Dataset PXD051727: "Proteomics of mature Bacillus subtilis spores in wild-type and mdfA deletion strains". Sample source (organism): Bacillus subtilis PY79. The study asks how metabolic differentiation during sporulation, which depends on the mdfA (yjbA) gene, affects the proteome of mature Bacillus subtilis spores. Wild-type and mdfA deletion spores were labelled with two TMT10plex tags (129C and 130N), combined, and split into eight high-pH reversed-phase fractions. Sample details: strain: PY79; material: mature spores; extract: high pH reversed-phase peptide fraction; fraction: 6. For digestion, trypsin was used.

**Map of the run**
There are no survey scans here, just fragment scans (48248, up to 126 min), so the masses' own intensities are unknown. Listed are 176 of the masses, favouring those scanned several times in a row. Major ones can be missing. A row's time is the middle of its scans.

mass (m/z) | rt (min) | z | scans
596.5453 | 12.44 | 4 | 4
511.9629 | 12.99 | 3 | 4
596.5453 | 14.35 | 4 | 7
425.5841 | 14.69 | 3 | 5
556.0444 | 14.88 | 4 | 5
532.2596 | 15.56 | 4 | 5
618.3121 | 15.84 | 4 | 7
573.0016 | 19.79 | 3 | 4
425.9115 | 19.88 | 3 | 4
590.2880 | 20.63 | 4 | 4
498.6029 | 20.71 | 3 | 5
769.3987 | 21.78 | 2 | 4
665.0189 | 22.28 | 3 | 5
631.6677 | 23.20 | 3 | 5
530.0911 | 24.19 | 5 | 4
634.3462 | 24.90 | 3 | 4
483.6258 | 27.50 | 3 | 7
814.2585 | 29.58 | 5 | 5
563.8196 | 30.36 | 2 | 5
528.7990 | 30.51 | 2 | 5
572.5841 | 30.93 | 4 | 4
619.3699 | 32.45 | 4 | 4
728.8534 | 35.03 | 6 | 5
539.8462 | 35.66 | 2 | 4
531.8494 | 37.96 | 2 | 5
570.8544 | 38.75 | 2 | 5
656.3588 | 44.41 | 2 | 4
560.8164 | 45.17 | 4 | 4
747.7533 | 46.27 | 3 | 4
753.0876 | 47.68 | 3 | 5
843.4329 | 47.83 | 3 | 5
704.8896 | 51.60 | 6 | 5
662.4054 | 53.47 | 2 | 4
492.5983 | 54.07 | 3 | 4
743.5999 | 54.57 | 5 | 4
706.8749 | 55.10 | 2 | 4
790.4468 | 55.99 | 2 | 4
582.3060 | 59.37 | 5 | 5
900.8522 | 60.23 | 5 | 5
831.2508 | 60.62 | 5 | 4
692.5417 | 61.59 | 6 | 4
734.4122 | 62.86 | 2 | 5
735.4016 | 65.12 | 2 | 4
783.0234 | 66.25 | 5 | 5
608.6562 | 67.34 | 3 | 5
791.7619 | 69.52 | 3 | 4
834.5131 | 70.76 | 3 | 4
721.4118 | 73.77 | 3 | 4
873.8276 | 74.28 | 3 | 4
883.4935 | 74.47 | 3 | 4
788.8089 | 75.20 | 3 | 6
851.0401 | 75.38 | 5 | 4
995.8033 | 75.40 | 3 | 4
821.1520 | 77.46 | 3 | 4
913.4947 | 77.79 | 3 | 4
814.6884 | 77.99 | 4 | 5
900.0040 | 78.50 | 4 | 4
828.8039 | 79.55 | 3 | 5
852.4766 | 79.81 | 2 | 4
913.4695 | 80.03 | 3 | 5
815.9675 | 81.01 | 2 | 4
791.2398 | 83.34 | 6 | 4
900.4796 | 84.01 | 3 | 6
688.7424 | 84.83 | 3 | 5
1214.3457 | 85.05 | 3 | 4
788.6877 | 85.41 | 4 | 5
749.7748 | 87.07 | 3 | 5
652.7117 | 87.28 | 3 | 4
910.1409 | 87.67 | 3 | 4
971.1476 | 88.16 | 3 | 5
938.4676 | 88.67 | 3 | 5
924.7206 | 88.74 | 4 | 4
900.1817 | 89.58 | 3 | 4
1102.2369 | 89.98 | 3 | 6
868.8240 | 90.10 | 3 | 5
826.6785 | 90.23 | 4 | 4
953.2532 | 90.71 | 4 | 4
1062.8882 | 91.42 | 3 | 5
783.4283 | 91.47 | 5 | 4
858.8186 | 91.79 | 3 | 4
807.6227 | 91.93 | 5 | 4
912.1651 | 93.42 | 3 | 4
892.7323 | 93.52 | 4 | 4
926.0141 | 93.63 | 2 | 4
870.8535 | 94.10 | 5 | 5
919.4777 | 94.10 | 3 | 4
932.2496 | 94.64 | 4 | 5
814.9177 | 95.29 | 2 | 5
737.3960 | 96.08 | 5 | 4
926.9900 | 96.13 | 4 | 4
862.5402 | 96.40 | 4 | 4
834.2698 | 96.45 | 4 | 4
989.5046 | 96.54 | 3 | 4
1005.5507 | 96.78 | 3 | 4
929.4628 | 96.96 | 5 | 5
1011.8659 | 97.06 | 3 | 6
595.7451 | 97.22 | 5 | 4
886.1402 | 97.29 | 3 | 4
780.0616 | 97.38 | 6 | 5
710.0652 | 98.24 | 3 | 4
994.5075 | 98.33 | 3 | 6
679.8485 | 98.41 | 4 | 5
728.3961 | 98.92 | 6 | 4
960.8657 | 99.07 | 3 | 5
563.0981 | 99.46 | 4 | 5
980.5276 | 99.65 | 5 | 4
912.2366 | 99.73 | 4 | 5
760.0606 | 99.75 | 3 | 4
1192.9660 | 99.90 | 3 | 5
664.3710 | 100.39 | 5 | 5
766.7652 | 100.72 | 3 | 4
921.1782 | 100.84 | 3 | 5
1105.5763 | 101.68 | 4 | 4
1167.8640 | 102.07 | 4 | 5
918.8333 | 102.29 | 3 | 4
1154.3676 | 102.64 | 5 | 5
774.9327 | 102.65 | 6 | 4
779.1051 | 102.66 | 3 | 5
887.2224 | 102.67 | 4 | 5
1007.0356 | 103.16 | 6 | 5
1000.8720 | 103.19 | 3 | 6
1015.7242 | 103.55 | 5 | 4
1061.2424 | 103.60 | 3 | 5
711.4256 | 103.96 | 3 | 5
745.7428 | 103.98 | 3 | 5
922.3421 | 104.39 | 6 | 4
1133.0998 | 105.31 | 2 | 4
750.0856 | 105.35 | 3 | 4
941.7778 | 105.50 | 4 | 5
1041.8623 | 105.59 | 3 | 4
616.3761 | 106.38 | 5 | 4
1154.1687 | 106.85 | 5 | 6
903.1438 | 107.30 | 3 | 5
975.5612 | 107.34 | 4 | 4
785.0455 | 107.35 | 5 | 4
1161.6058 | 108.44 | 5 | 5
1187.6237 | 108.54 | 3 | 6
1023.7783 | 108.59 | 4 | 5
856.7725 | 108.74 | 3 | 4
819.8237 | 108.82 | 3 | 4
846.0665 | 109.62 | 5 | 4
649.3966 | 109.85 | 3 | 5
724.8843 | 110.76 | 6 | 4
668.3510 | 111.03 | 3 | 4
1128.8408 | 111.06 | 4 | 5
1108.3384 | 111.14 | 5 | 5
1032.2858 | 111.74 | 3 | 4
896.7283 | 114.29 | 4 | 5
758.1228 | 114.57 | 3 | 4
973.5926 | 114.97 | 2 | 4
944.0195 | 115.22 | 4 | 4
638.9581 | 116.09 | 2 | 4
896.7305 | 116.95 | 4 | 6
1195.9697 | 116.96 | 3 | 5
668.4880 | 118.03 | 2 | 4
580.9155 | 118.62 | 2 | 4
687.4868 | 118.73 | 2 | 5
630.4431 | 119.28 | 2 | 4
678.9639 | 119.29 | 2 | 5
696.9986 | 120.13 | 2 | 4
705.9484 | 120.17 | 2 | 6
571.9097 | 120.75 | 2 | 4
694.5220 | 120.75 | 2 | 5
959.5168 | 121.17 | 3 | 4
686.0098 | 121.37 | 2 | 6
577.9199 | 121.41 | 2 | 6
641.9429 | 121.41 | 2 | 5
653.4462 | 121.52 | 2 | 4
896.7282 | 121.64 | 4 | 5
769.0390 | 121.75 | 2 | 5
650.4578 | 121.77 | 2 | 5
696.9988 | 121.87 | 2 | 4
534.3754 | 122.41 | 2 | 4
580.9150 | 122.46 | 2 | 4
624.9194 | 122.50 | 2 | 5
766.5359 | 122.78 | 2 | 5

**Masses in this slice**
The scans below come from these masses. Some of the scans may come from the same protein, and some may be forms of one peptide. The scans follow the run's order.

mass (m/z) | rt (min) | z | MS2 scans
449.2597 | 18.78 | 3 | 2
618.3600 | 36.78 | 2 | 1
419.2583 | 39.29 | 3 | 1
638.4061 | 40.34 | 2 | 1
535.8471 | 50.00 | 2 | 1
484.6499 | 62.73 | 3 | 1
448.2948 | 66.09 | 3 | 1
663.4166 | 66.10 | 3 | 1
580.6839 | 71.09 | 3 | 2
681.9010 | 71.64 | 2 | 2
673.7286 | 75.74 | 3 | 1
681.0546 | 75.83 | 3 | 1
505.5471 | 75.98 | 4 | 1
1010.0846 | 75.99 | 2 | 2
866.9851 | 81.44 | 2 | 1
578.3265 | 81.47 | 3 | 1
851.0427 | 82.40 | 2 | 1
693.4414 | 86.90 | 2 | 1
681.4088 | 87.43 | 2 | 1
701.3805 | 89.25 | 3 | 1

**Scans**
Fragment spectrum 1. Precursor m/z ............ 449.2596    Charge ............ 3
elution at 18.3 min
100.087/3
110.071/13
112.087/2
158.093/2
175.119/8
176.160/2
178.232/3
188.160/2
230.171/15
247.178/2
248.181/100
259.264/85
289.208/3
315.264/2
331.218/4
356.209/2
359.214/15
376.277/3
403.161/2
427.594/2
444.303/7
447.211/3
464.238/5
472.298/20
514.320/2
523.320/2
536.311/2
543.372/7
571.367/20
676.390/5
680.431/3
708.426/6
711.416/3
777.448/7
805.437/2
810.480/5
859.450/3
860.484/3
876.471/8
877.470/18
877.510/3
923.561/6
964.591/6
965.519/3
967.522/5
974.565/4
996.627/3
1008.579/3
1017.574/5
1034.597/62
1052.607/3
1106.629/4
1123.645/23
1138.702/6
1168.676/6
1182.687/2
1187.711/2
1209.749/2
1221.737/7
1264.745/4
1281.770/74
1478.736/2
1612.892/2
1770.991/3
What it could be: unidentified

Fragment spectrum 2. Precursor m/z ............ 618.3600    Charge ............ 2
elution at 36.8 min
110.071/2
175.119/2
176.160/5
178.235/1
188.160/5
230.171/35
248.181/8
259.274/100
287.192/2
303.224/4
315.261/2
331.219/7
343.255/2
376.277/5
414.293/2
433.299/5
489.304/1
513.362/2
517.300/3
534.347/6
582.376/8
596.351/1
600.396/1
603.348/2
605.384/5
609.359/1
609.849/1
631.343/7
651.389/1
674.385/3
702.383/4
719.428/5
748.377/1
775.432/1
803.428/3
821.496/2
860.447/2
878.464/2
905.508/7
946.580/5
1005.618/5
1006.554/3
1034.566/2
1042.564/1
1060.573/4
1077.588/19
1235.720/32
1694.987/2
What it could be: {"[TMT6plex]-TWNATGK[TMT6plex]": 0.99}
From: Polyketide synthase PksJ (pksJ, P40806)
Fragment annotation:
y1+	376.277
y2+	433.299
y3+	534.347
y4+	605.384
y5+	719.428
y6+	905.508
b1+	331.219
b2+	517.300
b3+	631.343
b4+	702.383
b5+	803.428
b6+	860.447
a1+	303.224
a2+	489.304
a3+	603.348
a4+	674.385
a5+	775.432
precursor-H2O++	609.359
precursor-NH3++	609.849
precursor+	1235.720
cleaved tag	230.171

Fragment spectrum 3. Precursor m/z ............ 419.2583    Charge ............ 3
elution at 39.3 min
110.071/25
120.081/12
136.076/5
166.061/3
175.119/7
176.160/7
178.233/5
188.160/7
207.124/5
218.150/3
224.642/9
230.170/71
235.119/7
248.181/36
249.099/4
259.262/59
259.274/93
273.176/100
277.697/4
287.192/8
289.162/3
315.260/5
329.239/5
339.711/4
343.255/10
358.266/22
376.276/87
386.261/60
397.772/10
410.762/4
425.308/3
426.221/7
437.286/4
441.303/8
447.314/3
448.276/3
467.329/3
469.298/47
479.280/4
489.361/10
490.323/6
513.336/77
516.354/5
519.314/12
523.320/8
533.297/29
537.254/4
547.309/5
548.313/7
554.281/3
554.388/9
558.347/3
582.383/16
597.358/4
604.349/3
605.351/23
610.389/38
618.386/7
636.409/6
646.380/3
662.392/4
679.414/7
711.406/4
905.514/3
What it could be: {"[TMT6plex]-GVM[Oxidation]IPHK[TMT6plex]": 0.99}
From: Polyketide synthase PksJ (pksJ, P40806)
Fragment annotation:
y1+	376.276
y2+	513.336
y3+	610.389
b1+	287.192
b2+	386.261
b3+	533.297
b4+	646.380
b3-CH4SO+	469.298
b4-CH4SO+	582.383
a2+	358.266
a4+	618.386
immonium H	110.071
cleaved tag	230.170

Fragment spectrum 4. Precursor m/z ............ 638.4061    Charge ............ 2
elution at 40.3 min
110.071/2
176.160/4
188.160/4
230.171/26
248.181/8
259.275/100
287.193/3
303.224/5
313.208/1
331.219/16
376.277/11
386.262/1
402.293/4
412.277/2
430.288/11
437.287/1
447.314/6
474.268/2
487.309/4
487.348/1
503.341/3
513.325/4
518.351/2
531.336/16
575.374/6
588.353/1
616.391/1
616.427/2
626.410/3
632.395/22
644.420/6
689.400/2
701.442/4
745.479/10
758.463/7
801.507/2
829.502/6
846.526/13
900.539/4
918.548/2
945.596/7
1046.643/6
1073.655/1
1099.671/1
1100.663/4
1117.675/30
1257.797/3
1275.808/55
What it could be: {"[TMT6plex]-TVTIGGAAK[TMT6plex]": 0.99}
From: Arginine biosynthesis bifunctional protein ArgJ (argJ, P36843)
Fragment annotation:
y1+	376.277
y2+	447.314
y3+	518.351
y4+	575.374
y5+	632.395
y6+	745.479
y7+	846.526
y8+	945.596
b1+	331.219
b2+	430.288
b3+	531.336
b4+	644.420
b5+	701.442
b6+	758.463
b7+	829.502
b8+	900.539
b2-H2O+	412.277
b3-H2O+	513.325
b4-H2O+	626.410
a1+	303.224
a2+	402.293
a3+	503.341
a4+	616.427
a7+	801.507
precursor+	1275.808
cleaved tag	230.171

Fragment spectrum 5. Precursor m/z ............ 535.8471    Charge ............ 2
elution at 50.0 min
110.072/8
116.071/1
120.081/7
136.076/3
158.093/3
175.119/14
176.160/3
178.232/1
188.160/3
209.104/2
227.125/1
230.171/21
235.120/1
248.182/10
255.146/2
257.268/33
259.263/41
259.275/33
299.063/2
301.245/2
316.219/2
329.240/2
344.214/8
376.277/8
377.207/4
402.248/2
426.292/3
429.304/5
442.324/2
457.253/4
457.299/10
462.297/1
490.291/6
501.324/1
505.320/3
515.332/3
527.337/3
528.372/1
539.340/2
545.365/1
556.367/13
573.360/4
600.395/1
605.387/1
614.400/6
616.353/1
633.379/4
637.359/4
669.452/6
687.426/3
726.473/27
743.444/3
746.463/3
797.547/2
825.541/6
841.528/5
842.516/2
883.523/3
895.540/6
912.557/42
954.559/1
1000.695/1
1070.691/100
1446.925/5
What it could be: {"[TMT6plex]-NIVLGVAR": 0.99}
From: Fe(3+)-citrate-binding protein YfmC (yfmC, O34348)
Fragment annotation:
y1+	175.119
y4+	402.248
y5+	515.332
y6+	614.400
b1+	344.214
b2+	457.299
b3+	556.367
b4+	669.452
b5+	726.473
b6+	825.541
y1-NH3+	158.093
b3-NH3+	539.340
a1+	316.219
a2+	429.304
a3+	528.372
a6+	797.547
precursor-NH3++	527.337
precursor+	1070.691
cleaved tag	230.171
Further peaks fit a co-eluting peptide: [TMT6plex]-VATVSLPR (2+, m/z 536.34): b3+ 501.324, b4+ 600.395, b5+ 687.426, y7+ 743.444

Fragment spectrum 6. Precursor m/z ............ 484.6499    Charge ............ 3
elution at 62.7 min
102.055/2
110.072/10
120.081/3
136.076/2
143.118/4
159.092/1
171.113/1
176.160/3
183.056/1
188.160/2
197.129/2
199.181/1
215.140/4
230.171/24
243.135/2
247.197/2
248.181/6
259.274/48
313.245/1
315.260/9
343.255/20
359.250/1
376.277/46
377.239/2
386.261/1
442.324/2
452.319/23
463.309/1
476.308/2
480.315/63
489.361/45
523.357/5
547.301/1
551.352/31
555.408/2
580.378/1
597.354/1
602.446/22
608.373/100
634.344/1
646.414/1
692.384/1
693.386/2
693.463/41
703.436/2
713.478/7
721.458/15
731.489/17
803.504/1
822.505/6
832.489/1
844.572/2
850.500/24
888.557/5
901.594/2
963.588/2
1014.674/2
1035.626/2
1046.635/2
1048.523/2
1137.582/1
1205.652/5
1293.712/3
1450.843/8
What it could be: {"[TMT6plex]-IHAGIELLK[TMT6plex]": 0.99}
From: Arginine biosynthesis bifunctional protein ArgJ (argJ, P36843)
Fragment annotation:
y1+	376.277
y2+	489.361
y3+	602.446
y4+	731.489
y5+	844.572
y6+	901.594
b1+	343.255
b2+	480.315
b3+	551.352
b4+	608.373
b5+	721.458
b6+	850.500
b7+	963.588
y1-NH3+	359.250
y4-H2O+	713.478
b6-H2O+	832.489
a1+	315.260
a2+	452.319
a3+	523.357
a4+	580.378
a5+	693.463
a6+	822.505
internal GI-CO	143.118
internal GI	171.113
internal IE-CO	215.140
internal IE	243.135
immonium E	102.055
immonium H	110.072
cleaved tag	230.171

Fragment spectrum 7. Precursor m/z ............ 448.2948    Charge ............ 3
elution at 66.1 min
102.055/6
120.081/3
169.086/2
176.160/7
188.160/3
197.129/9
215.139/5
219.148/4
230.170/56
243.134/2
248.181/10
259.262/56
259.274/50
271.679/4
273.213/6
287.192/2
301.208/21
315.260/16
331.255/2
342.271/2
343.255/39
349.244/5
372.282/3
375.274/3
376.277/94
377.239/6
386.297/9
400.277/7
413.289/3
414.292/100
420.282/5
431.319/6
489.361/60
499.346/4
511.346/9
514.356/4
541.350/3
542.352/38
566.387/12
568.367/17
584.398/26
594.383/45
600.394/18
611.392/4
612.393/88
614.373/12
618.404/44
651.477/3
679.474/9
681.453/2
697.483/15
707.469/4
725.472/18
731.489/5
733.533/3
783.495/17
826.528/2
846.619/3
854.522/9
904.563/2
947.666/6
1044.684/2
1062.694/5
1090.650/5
What it could be: {"[TMT6plex]-IAPTIELK[TMT6plex]": 0.99}
From: Fe(3+)-citrate-binding protein YfmC (yfmC, O34348)
Fragment annotation:
y1+	376.277
y2+	489.361
y3+	618.404
y4+	731.489
b1+	343.255
b2+	414.292
b3+	511.346
b4+	612.393
b5+	725.472
b6+	854.522
y3-H2O+	600.394
b4-H2O+	594.383
b5-H2O+	707.469
a1+	315.260
a2+	386.297
a4+	584.398
a5+	697.483
a6+	826.528
internal TI-H2O	197.129
internal TI	215.139
internal IE	243.134
immonium E	102.055
cleaved tag	230.170

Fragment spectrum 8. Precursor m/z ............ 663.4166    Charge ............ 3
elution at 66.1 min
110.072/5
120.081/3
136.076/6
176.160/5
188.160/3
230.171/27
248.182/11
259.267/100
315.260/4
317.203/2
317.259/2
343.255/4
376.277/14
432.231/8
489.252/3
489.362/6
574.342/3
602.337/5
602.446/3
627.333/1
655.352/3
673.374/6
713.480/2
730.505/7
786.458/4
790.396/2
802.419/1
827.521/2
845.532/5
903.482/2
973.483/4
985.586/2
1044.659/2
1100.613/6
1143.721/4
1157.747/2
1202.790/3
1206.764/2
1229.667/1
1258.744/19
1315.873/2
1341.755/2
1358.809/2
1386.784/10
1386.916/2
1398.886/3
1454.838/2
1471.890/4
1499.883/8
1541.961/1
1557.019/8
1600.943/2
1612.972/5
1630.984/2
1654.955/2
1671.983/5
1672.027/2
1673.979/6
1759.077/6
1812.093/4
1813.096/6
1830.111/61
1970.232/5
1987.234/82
What it could be: {"[TMT6plex]-SDGLALK[TMT6plex]DQLIK[TMT6plex]": 0.99}
From: Uncharacterized membrane protein YhaH (yhaH, O07516)
Fragment annotation:
y1+	376.277
y2+	489.362
y3+	602.446
y4+	730.505
y5+	845.532
y6+	1202.790
y7+	1315.873
y8+	1386.916
y10+	1557.019
b1+	317.203
b2+	432.231
b3+	489.252
b4+	602.337
b5+	673.374
b6+	786.458
b7+	1143.721
b8+	1258.744
b10+	1499.883
b11+	1612.972
y4-NH3+	713.480
y5-H2O+	827.521
a4+	574.342
a10+	1471.890
cleaved tag	230.171

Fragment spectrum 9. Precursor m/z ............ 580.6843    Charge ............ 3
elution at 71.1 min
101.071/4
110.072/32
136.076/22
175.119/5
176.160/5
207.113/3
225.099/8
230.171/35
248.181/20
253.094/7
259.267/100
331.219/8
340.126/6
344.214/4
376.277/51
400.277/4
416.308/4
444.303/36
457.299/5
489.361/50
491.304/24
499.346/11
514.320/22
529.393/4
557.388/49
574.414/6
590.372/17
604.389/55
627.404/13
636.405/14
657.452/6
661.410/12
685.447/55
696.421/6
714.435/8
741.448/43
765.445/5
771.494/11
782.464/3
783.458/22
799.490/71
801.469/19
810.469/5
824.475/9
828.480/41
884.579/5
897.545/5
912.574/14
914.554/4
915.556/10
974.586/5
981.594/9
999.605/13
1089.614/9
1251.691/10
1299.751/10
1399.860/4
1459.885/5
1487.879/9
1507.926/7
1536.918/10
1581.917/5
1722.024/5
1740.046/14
What it could be: {"[TMT6plex]-TLLQNISHDLK[TMT6plex]": 0.99}
From: Sensor histidine kinase CssS (cssS, O32193)
Fragment annotation:
y1+	376.277
y2+	489.361
y3+	604.389
y4+	741.448
y5+	828.480
b1+	331.219
b2+	444.303
b3+	557.388
b4+	685.447
b5+	799.490
b6+	912.574
b7+	999.605
b9+	1251.691
y5-H2O+	810.469
y10-H2O++	696.421
b5-NH3+	782.464
b7-H2O+	981.594
a2+	416.308
a3+	529.393
a4+	657.452
a5+	771.494
a6+	884.579
precursor+	1740.046
internal SH	225.099
internal HD	253.094
internal SHD	340.126
immonium Q	101.071
immonium H	110.072
cleaved tag	230.171

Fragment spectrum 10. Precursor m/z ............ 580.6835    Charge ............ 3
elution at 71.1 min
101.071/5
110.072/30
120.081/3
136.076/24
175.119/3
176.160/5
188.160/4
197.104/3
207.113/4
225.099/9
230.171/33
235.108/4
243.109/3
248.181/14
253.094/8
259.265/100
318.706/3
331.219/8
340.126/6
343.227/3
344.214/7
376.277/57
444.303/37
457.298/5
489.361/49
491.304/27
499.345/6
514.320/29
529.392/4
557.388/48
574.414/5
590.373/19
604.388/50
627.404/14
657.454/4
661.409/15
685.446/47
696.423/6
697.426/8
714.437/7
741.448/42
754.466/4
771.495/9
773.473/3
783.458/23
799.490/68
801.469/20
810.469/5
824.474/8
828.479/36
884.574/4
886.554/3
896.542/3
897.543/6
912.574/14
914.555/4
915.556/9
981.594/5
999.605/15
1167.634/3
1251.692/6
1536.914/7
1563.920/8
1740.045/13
The same precursor as scan 9 and at about the same time. Recurring here: that scan's b6+, b7+, b9+, y1+, y2+, y3+, y4+ and y5+.
What it could be: {"[TMT6plex]-TLLQNISHDLK[TMT6plex]": 0.99}
From: Sensor histidine kinase CssS (cssS, O32193)
Fragment annotation:
y1+	376.277
y2+	489.361
y3+	604.388
y4+	741.448
y5+	828.479
b1+	331.219
b2+	444.303
b3+	557.388
b4+	685.446
b5+	799.490
b6+	912.574
b7+	999.605
b9+	1251.692
y5-H2O+	810.469
y10-H2O++	696.423
b7-H2O+	981.594
a3+	529.392
a4+	657.454
a5+	771.495
a6+	884.574
precursor+	1740.045
internal SH-CO	197.104
internal SH	225.099
internal QN	243.109
internal HD	253.094
internal SHD	340.126
immonium Q	101.071
immonium H	110.072
cleaved tag	230.171

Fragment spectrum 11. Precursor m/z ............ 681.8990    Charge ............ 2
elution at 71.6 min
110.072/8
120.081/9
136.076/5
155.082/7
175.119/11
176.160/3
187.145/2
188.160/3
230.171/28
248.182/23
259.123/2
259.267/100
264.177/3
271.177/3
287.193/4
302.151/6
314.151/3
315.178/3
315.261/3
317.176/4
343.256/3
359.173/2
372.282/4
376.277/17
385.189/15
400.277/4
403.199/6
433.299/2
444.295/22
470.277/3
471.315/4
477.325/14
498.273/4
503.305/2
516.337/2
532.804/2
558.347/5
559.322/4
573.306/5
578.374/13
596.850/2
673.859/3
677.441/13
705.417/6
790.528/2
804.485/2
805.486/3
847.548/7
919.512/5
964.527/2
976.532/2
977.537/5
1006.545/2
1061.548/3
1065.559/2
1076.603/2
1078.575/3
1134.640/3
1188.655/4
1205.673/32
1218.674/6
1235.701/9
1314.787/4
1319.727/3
What it could be: {"[TMT6plex]-GIASFVN[Deamidated]GVLR": 0.99}
From: Probable ribosomal RNA small subunit methyltransferase B (rsmB, P94464)
Fragment annotation:
y1+	175.119
y4+	444.295
y5+	559.322
b1+	287.193
b2+	400.277
b3+	471.315
b4+	558.347
b5+	705.417
b6+	804.485
b7+	919.512
b8+	976.532
y2-NH3+	271.177
a2+	372.282
immonium F	120.081
cleaved tag	230.171

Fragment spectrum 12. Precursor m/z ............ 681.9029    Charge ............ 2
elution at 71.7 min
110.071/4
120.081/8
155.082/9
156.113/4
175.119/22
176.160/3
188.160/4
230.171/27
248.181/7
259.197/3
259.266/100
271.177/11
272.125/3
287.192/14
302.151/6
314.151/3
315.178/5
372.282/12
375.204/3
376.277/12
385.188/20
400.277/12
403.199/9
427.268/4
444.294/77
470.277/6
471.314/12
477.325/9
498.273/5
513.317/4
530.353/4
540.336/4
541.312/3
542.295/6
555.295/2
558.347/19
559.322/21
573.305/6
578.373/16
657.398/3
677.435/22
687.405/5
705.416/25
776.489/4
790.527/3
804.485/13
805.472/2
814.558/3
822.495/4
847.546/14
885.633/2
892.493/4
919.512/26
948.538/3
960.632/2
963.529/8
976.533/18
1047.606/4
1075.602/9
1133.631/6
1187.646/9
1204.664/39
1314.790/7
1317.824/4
The same precursor as scan 11 and at about the same time. Shared peaks include scan 11's b4+, b5+, b6+, b7+, b8+, y1+, y4+ and y5+.
What it could be: {"[TMT6plex]-GIASFVN[Deamidated]GVLR": 0.99}
From: Probable ribosomal RNA small subunit methyltransferase B (rsmB, P94464)
Fragment annotation:
y1+	175.119
y4+	444.294
y5+	559.322
y8+	892.493
y9+	963.529
b1+	287.192
b2+	400.277
b3+	471.314
b4+	558.347
b5+	705.416
b6+	804.485
b7+	919.512
b8+	976.533
b9+	1075.602
y2-NH3+	271.177
y4-NH3+	427.268
y5-NH3+	542.295
b4-H2O+	540.336
b5-H2O+	687.405
a1+	259.197
a2+	372.282
a4+	530.353
a6+	776.489
a8+	948.538
a9+	1047.606
internal VN[Deamidated]G	272.125
immonium F	120.081
cleaved tag	230.171

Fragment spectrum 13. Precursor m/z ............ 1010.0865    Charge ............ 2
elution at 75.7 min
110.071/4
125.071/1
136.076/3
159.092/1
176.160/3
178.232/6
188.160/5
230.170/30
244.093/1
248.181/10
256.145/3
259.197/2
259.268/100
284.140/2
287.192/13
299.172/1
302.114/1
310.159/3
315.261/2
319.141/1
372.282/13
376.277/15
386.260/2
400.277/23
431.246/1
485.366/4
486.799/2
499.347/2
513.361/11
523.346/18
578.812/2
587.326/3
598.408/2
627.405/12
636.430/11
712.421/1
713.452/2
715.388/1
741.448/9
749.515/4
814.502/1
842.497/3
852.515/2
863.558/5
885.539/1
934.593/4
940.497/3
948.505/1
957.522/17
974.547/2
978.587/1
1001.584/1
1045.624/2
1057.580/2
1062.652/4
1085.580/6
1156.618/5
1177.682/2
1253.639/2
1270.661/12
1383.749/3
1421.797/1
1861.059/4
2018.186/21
What it could be: {"[TMT6plex]-GLINNTDQANIIFK[TMT6plex]": 0.99}
From: Alkaline phosphatase 4 (phoA, P19406)
Fragment annotation:
y1+	376.277
y2+	523.346
y3+	636.430
y4+	749.515
y5+	863.558
y6+	934.593
y7+	1062.652
y8+	1177.682
b1+	287.192
b2+	400.277
b3+	513.361
b4+	627.405
b5+	741.448
b6+	842.497
b7+	957.522
b8+	1085.580
b9+	1156.618
b10+	1270.661
b11+	1383.749
y7-NH3+	1045.624
b7-NH3+	940.497
b10-NH3+	1253.639
a1+	259.197
a2+	372.282
a3+	485.366
a5+	713.452
a6+	814.502
a8+	1057.580
internal DQ	244.093
internal ANI	299.172
cleaved tag	230.170

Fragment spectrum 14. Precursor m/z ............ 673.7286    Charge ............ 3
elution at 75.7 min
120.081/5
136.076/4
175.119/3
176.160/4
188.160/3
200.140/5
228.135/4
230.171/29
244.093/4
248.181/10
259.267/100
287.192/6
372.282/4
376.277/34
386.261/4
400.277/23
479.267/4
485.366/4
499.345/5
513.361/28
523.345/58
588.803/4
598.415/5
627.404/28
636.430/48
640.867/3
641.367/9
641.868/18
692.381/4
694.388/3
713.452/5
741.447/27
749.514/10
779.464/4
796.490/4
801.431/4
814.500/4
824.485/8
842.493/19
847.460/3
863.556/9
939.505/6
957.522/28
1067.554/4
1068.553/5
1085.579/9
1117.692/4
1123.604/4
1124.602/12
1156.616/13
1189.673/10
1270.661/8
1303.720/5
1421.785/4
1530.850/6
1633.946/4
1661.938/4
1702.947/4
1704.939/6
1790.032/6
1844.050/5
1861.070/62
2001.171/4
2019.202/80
Same neutral mass as scan 13, in a different charge state and at about the same time. Shared peaks include that scan's b8+, b9+, b10+, y1+, y2+, y3+, y4+ and y5+.
What it could be: {"[TMT6plex]-GLINNTDQANIIFK[TMT6plex]": 0.99}
From: Alkaline phosphatase 4 (phoA, P19406)
Fragment annotation:
y1+	376.277
y2+	523.345
y3+	636.430
y4+	749.514
y5+	863.556
b1+	287.192
b2+	400.277
b3+	513.361
b4+	627.404
b5+	741.447
b6+	842.493
b7+	957.522
b8+	1085.579
b9+	1156.616
b10+	1270.661
b6-H2O+	824.485
b7-H2O+	939.505
b8-NH3+	1068.553
a2+	372.282
a3+	485.366
a5+	713.452
a6+	814.500
internal IN-CO	200.140
internal IN	228.135
internal DQ	244.093
immonium F	120.081
cleaved tag	230.171

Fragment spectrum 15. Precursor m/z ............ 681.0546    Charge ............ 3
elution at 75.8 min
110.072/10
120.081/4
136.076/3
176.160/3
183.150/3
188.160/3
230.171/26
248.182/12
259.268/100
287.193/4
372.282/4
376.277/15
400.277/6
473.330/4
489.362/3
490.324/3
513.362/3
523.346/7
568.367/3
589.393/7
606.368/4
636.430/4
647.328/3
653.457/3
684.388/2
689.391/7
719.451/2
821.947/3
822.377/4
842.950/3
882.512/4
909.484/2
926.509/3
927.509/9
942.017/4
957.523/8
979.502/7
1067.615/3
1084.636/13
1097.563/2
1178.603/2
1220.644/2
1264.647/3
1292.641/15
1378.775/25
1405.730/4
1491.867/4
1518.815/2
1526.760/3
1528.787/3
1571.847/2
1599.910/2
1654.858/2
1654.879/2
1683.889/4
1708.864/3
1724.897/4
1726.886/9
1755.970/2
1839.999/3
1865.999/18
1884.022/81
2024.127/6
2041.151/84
What it could be: {"[TMT6plex]-GLINNTDQANIIFK[TMT6plex] with a sodium ion in place of a proton (+21.982 Da) (unlocalised)": 0.40}
From: Alkaline phosphatase 4 (phoA, P19406), if the peptide is right
Fragment annotation:
y1+	376.277
y2+	523.346
y3+	636.430
y11+	1528.787
b1+	287.193
b2+	400.277
b3+	513.362
b7+	979.502
b9+	1178.603
b10+	1292.641
b11+	1405.730
b12+	1518.815
a2+	372.282
a10+	1264.647
precursor+	2041.151
immonium F	120.081
cleaved tag	230.171

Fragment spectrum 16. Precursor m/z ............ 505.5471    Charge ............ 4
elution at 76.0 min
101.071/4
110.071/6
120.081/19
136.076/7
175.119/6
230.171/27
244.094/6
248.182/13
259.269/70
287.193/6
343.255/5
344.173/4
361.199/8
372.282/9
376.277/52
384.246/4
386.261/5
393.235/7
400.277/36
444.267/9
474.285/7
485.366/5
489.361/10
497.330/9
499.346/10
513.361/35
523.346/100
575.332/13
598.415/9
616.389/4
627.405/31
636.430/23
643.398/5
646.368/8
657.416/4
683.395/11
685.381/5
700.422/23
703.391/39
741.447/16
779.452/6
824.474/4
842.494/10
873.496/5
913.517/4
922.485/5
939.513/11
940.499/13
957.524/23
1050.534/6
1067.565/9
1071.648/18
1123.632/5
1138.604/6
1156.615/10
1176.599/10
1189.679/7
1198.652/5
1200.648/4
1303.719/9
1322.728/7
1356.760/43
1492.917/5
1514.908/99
The same neutral mass as scan 13, at another charge and at about the same time. The peaks in common include scan 13's b4+, b5+, b6+, b7+, b9+, y1+, y2+ and y3+.
What it could be: {"[TMT6plex]-GLINNTDQANIIFK[TMT6plex]": 0.99}
From: Alkaline phosphatase 4 (phoA, P19406)
Fragment annotation:
y1+	376.277
y2+	523.346
y3+	636.430
b1+	287.193
b2+	400.277
b3+	513.361
b4+	627.405
b5+	741.447
b6+	842.494
b7+	957.524
b9+	1156.615
b7-H2O+	939.513
b7-NH3+	940.499
b8-H2O+	1067.565
b9-H2O+	1138.604
a2+	372.282
a3+	485.366
internal DQ	244.094
immonium Q	101.071
immonium F	120.081
cleaved tag	230.171

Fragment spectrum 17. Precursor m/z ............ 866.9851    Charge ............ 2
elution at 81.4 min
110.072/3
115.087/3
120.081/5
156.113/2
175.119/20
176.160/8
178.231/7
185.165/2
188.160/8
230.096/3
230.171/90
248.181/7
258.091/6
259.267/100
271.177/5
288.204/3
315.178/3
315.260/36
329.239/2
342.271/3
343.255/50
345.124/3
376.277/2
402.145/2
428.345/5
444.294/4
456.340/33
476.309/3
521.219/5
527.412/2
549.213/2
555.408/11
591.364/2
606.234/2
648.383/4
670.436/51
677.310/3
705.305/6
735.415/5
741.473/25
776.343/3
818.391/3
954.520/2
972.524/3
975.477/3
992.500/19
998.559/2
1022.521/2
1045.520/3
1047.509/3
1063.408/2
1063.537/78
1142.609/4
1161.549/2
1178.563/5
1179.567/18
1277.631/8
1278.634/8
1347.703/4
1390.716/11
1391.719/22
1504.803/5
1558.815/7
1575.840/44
What it could be: {"[TMT6plex]-ILVDAPC[Carbamidomethyl]SGFGVIR": 0.99}
From: Probable ribosomal RNA small subunit methyltransferase B (rsmB, P94464)
Fragment annotation:
y1+	175.119
y2+	288.204
y4+	444.294
y5+	591.364
y6+	648.383
y7+	735.415
y9+	992.500
y10+	1063.537
y11+	1178.563
y12+	1277.631
y13+	1390.716
b1+	343.255
b2+	456.340
b3+	555.408
b4+	670.436
b5+	741.473
b7+	998.559
b9+	1142.609
y2-NH3+	271.177
y9-NH3+	975.477
y10-H2O+	1045.520
a1+	315.260
a2+	428.345
a3+	527.412
internal PC[Carbamidomethyl]-CO	230.096
internal PC[Carbamidomethyl]	258.091
internal PC[Carbamidomethyl]S	345.124
internal PC[Carbamidomethyl]SG	402.145
internal PC[Carbamidomethyl]SGF	549.213
internal PC[Carbamidomethyl]SGFG	606.234
immonium F	120.081
cleaved tag	230.171
y12+ 13C	1278.634

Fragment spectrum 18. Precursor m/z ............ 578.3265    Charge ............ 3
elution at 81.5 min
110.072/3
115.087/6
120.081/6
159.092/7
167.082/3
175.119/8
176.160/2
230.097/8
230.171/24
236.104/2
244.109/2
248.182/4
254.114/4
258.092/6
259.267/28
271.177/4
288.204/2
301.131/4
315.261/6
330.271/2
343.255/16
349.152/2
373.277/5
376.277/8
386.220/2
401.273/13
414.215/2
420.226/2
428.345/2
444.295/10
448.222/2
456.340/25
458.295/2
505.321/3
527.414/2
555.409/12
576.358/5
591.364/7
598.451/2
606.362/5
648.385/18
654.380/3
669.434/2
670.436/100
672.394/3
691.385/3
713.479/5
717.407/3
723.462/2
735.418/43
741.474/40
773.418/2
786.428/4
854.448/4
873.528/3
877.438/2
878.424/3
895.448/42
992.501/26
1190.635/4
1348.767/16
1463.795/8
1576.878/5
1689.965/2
The same neutral mass as scan 17, at another charge and at about the same time. Shared peaks include scan 17's b5+, y1+, y2+, y4+, y5+, y6+, y7+ and y9+.
What it could be: {"[TMT6plex]-ILVDAPC[Carbamidomethyl]SGFGVIR": 0.99}
From: Probable ribosomal RNA small subunit methyltransferase B (rsmB, P94464)
Fragment annotation:
y1+	175.119
y2+	288.204
y4+	444.295
y5+	591.364
y6+	648.385
y7+	735.418
y8+	895.448
y9+	992.501
b1+	343.255
b2+	456.340
b3+	555.409
b4+	670.436
b5+	741.474
y2-NH3+	271.177
y7-H2O+	717.407
y8-H2O+	877.438
y8-NH3+	878.424
b5-H2O+	723.462
a1+	315.261
a2+	428.345
a3+	527.414
a5+	713.479
internal PC[Carbamidomethyl]-CO	230.097
internal PC[Carbamidomethyl]	258.092
internal SGFG	349.152
immonium F	120.081
cleaved tag	230.171

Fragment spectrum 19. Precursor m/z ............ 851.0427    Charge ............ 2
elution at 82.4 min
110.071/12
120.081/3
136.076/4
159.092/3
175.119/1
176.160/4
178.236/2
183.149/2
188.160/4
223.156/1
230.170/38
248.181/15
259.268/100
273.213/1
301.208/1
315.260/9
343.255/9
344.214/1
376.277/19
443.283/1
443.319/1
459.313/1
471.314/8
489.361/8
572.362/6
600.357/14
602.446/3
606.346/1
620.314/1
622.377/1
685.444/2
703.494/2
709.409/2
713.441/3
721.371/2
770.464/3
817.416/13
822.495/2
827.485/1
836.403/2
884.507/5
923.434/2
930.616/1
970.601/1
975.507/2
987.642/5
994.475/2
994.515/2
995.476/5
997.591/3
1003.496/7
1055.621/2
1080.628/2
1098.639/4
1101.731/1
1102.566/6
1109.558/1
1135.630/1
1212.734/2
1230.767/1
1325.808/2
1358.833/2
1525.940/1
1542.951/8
What it could be: {"[TMT6plex]-LQEIGGGLTIIK[TMT6plex] selected as M+1": 0.99}
From: Adenine deaminase (adeC, P39761)
Fragment annotation:
y1+	376.277
y2+	489.361
y3+	602.446
y4+	703.494
y7+	930.616
y8+	987.642
b1+	343.255
b2+	471.314
b3+	600.357
b4+	713.441
b5+	770.464
b6+	827.485
b7+	884.507
b8+	997.591
b9+	1098.639
y10-NH3+	1212.734
b9-H2O+	1080.628
a1+	315.260
a2+	443.319
a3+	572.362
a4+	685.444
cleaved tag	230.170

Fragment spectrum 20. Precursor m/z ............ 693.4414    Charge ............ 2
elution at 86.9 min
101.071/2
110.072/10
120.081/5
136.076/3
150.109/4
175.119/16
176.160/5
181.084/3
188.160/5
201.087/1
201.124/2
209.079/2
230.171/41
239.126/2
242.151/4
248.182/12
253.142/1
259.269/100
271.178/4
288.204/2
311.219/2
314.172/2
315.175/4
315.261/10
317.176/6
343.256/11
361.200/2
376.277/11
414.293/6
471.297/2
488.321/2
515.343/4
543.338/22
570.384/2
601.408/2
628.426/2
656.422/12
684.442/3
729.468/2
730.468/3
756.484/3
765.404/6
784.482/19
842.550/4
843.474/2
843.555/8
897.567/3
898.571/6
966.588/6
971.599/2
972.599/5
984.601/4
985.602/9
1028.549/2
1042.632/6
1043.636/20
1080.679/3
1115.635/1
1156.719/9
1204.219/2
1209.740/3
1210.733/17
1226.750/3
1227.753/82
What it could be: {"[TMT6plex]-LAEIQLSILR selected as M+1": 0.99}
From: Probable ribosomal RNA small subunit methyltransferase B (rsmB, P94464)
Fragment annotation:
y1+	175.119
y2+	288.204
y4+	488.321
y5+	601.408
y6+	729.468
y7+	842.550
y8+	971.599
y9+	1042.632
b1+	343.256
b2+	414.293
b3+	543.338
b4+	656.422
b5+	784.482
b6+	897.567
b7+	984.601
y2-NH3+	271.178
y4-NH3+	471.297
b7-H2O+	966.588
a1+	315.261
a3+	515.343
a4+	628.426
a5+	756.484
internal AEI	314.172
immonium Q	101.071
cleaved tag	230.171
y6+ 13C	730.468
y7+ 13C	843.555
b6+ 13C	898.571
y8+ 13C	972.599
b7+ 13C	985.602
y9+ 13C	1043.636

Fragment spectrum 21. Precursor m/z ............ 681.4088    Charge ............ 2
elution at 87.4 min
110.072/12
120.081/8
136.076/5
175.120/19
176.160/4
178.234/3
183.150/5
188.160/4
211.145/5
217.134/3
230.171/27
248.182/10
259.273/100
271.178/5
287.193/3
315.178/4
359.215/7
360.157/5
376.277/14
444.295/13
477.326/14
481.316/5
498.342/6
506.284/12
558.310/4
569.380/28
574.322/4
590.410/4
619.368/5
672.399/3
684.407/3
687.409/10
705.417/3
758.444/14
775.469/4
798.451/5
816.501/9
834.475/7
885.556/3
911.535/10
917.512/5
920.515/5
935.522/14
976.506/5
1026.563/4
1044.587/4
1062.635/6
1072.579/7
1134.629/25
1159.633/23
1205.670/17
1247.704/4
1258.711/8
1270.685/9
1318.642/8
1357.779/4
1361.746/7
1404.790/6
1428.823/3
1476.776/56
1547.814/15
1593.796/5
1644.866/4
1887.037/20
Against scan 11, the neutral mass is about 0.98 Da lighter. Recurring here: scan 11's b1+, b5+, y1+ and y4+.
What it could be: {"[TMT6plex]-GIASFVNGVLR": 0.55}
From: Probable ribosomal RNA small subunit methyltransferase B (rsmB, P94464), if the peptide is right
Fragment annotation:
y1+	175.120
y4+	444.295
b1+	287.193
b5+	705.417
y2-NH3+	271.178
b5-H2O+	687.409
precursor-H2O++	672.399
immonium F	120.081
cleaved tag	230.171
Further peaks fit a co-eluting peptide: [TMT6plex]-NK[TMT6plex]DVEDVVATILNR (3+, m/z 682.06): b3+ 816.501, y8+ 885.556, b6+ 1159.633, b7+ 1258.711, b8+ 1357.779

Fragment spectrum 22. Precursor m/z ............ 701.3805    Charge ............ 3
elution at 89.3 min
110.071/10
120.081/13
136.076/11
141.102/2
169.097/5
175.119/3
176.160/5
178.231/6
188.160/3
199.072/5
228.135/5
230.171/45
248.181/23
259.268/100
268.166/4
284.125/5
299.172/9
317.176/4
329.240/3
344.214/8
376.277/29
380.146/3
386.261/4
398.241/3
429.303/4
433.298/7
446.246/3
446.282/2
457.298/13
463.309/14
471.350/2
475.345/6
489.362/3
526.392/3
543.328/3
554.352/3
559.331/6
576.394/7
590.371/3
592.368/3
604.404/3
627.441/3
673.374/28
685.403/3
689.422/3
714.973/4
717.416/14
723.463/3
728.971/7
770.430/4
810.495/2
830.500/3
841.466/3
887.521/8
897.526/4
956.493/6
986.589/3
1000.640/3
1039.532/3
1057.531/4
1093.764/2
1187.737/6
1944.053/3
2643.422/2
What it could be: {"[TMT6plex]-SELNPADTFSSFISK[TMT6plex] selected as M+1": 0.99}
From: Polyketide synthase PksJ (pksJ, P40806)
Fragment annotation:
y1+	376.277
y2+	463.309
y3+	576.394
y4+	723.463
y5+	810.495
y6+	897.526
b2+	446.246
b3+	559.331
b4+	673.374
b5+	770.430
b6+	841.466
b7+	956.493
b8+	1057.531
y2-NH3+	446.282
b8-H2O+	1039.532
internal PAD	284.125
immonium F	120.081
cleaved tag	230.171

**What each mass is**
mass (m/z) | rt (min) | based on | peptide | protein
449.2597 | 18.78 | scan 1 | not assigned | -
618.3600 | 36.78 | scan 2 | [TMT6plex]-TWNATGK[TMT6plex] | pksJ
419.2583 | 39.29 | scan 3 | [TMT6plex]-GVM[Oxidation]IPHK[TMT6plex] | pksJ
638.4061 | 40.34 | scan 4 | [TMT6plex]-TVTIGGAAK[TMT6plex] | argJ
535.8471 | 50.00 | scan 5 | [TMT6plex]-NIVLGVAR | yfmC
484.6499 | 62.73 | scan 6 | [TMT6plex]-IHAGIELLK[TMT6plex] | argJ
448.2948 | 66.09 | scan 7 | [TMT6plex]-IAPTIELK[TMT6plex] | yfmC
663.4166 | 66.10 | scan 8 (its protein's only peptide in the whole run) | [TMT6plex]-SDGLALK[TMT6plex]DQLIK[TMT6plex] | yhaH (rests on one peptide)
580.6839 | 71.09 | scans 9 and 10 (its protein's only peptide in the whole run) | [TMT6plex]-TLLQNISHDLK[TMT6plex] | cssS (rests on one peptide)
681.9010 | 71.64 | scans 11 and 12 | [TMT6plex]-GIASFVN[Deamidated]GVLR | rsmB
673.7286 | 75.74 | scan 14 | [TMT6plex]-GLINNTDQANIIFK[TMT6plex] | phoA
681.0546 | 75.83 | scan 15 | [TMT6plex]-GLINNTDQANIIFK[TMT6plex] and a sodium ion in place of a proton (+21.982 Da), position not fixed by the fragments (only a guess) | phoA, if the peptide is right
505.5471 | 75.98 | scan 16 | [TMT6plex]-GLINNTDQANIIFK[TMT6plex] | phoA
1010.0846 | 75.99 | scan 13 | [TMT6plex]-GLINNTDQANIIFK[TMT6plex] | phoA
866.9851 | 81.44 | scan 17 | [TMT6plex]-ILVDAPC[Carbamidomethyl]SGFGVIR | rsmB
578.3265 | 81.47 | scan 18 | [TMT6plex]-ILVDAPC[Carbamidomethyl]SGFGVIR | rsmB
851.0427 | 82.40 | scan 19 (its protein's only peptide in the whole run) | [TMT6plex]-LQEIGGGLTIIK[TMT6plex] selected as M+1 | adeC (rests on one peptide)
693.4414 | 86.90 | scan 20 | [TMT6plex]-LAEIQLSILR selected as M+1 | rsmB
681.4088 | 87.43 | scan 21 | [TMT6plex]-GIASFVNGVLR (uncertain) | rsmB, if the peptide is right
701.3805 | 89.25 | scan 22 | [TMT6plex]-SELNPADTFSSFISK[TMT6plex] selected as M+1 | pksJ

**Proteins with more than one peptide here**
- Scans 2, 3 and 22: 3 peptides of Polyketide synthase PksJ (pksJ, P40806). These scans cover residues 986-1000, 1143-1149 and 1316-1322 of its 5043 residues.
- Scans 4 and 6: 2 peptides of Arginine biosynthesis bifunctional protein ArgJ (argJ, P36843). These scans cover residues 133-141 and 174-182 of its 406 residues.
- Scans 5 and 7: 2 peptides of Fe(3+)-citrate-binding protein YfmC (yfmC, O34348). These scans cover residues 140-147 and 198-205 of its 315 residues.
- Scans 11, 12, 17, 18 and 20: 3 peptides of Probable ribosomal RNA small subunit methyltransferase B (rsmB, P94464). These scans cover residues 114-124, 326-339 and 356-365 of its 447 residues. Scan 21 may belong here too.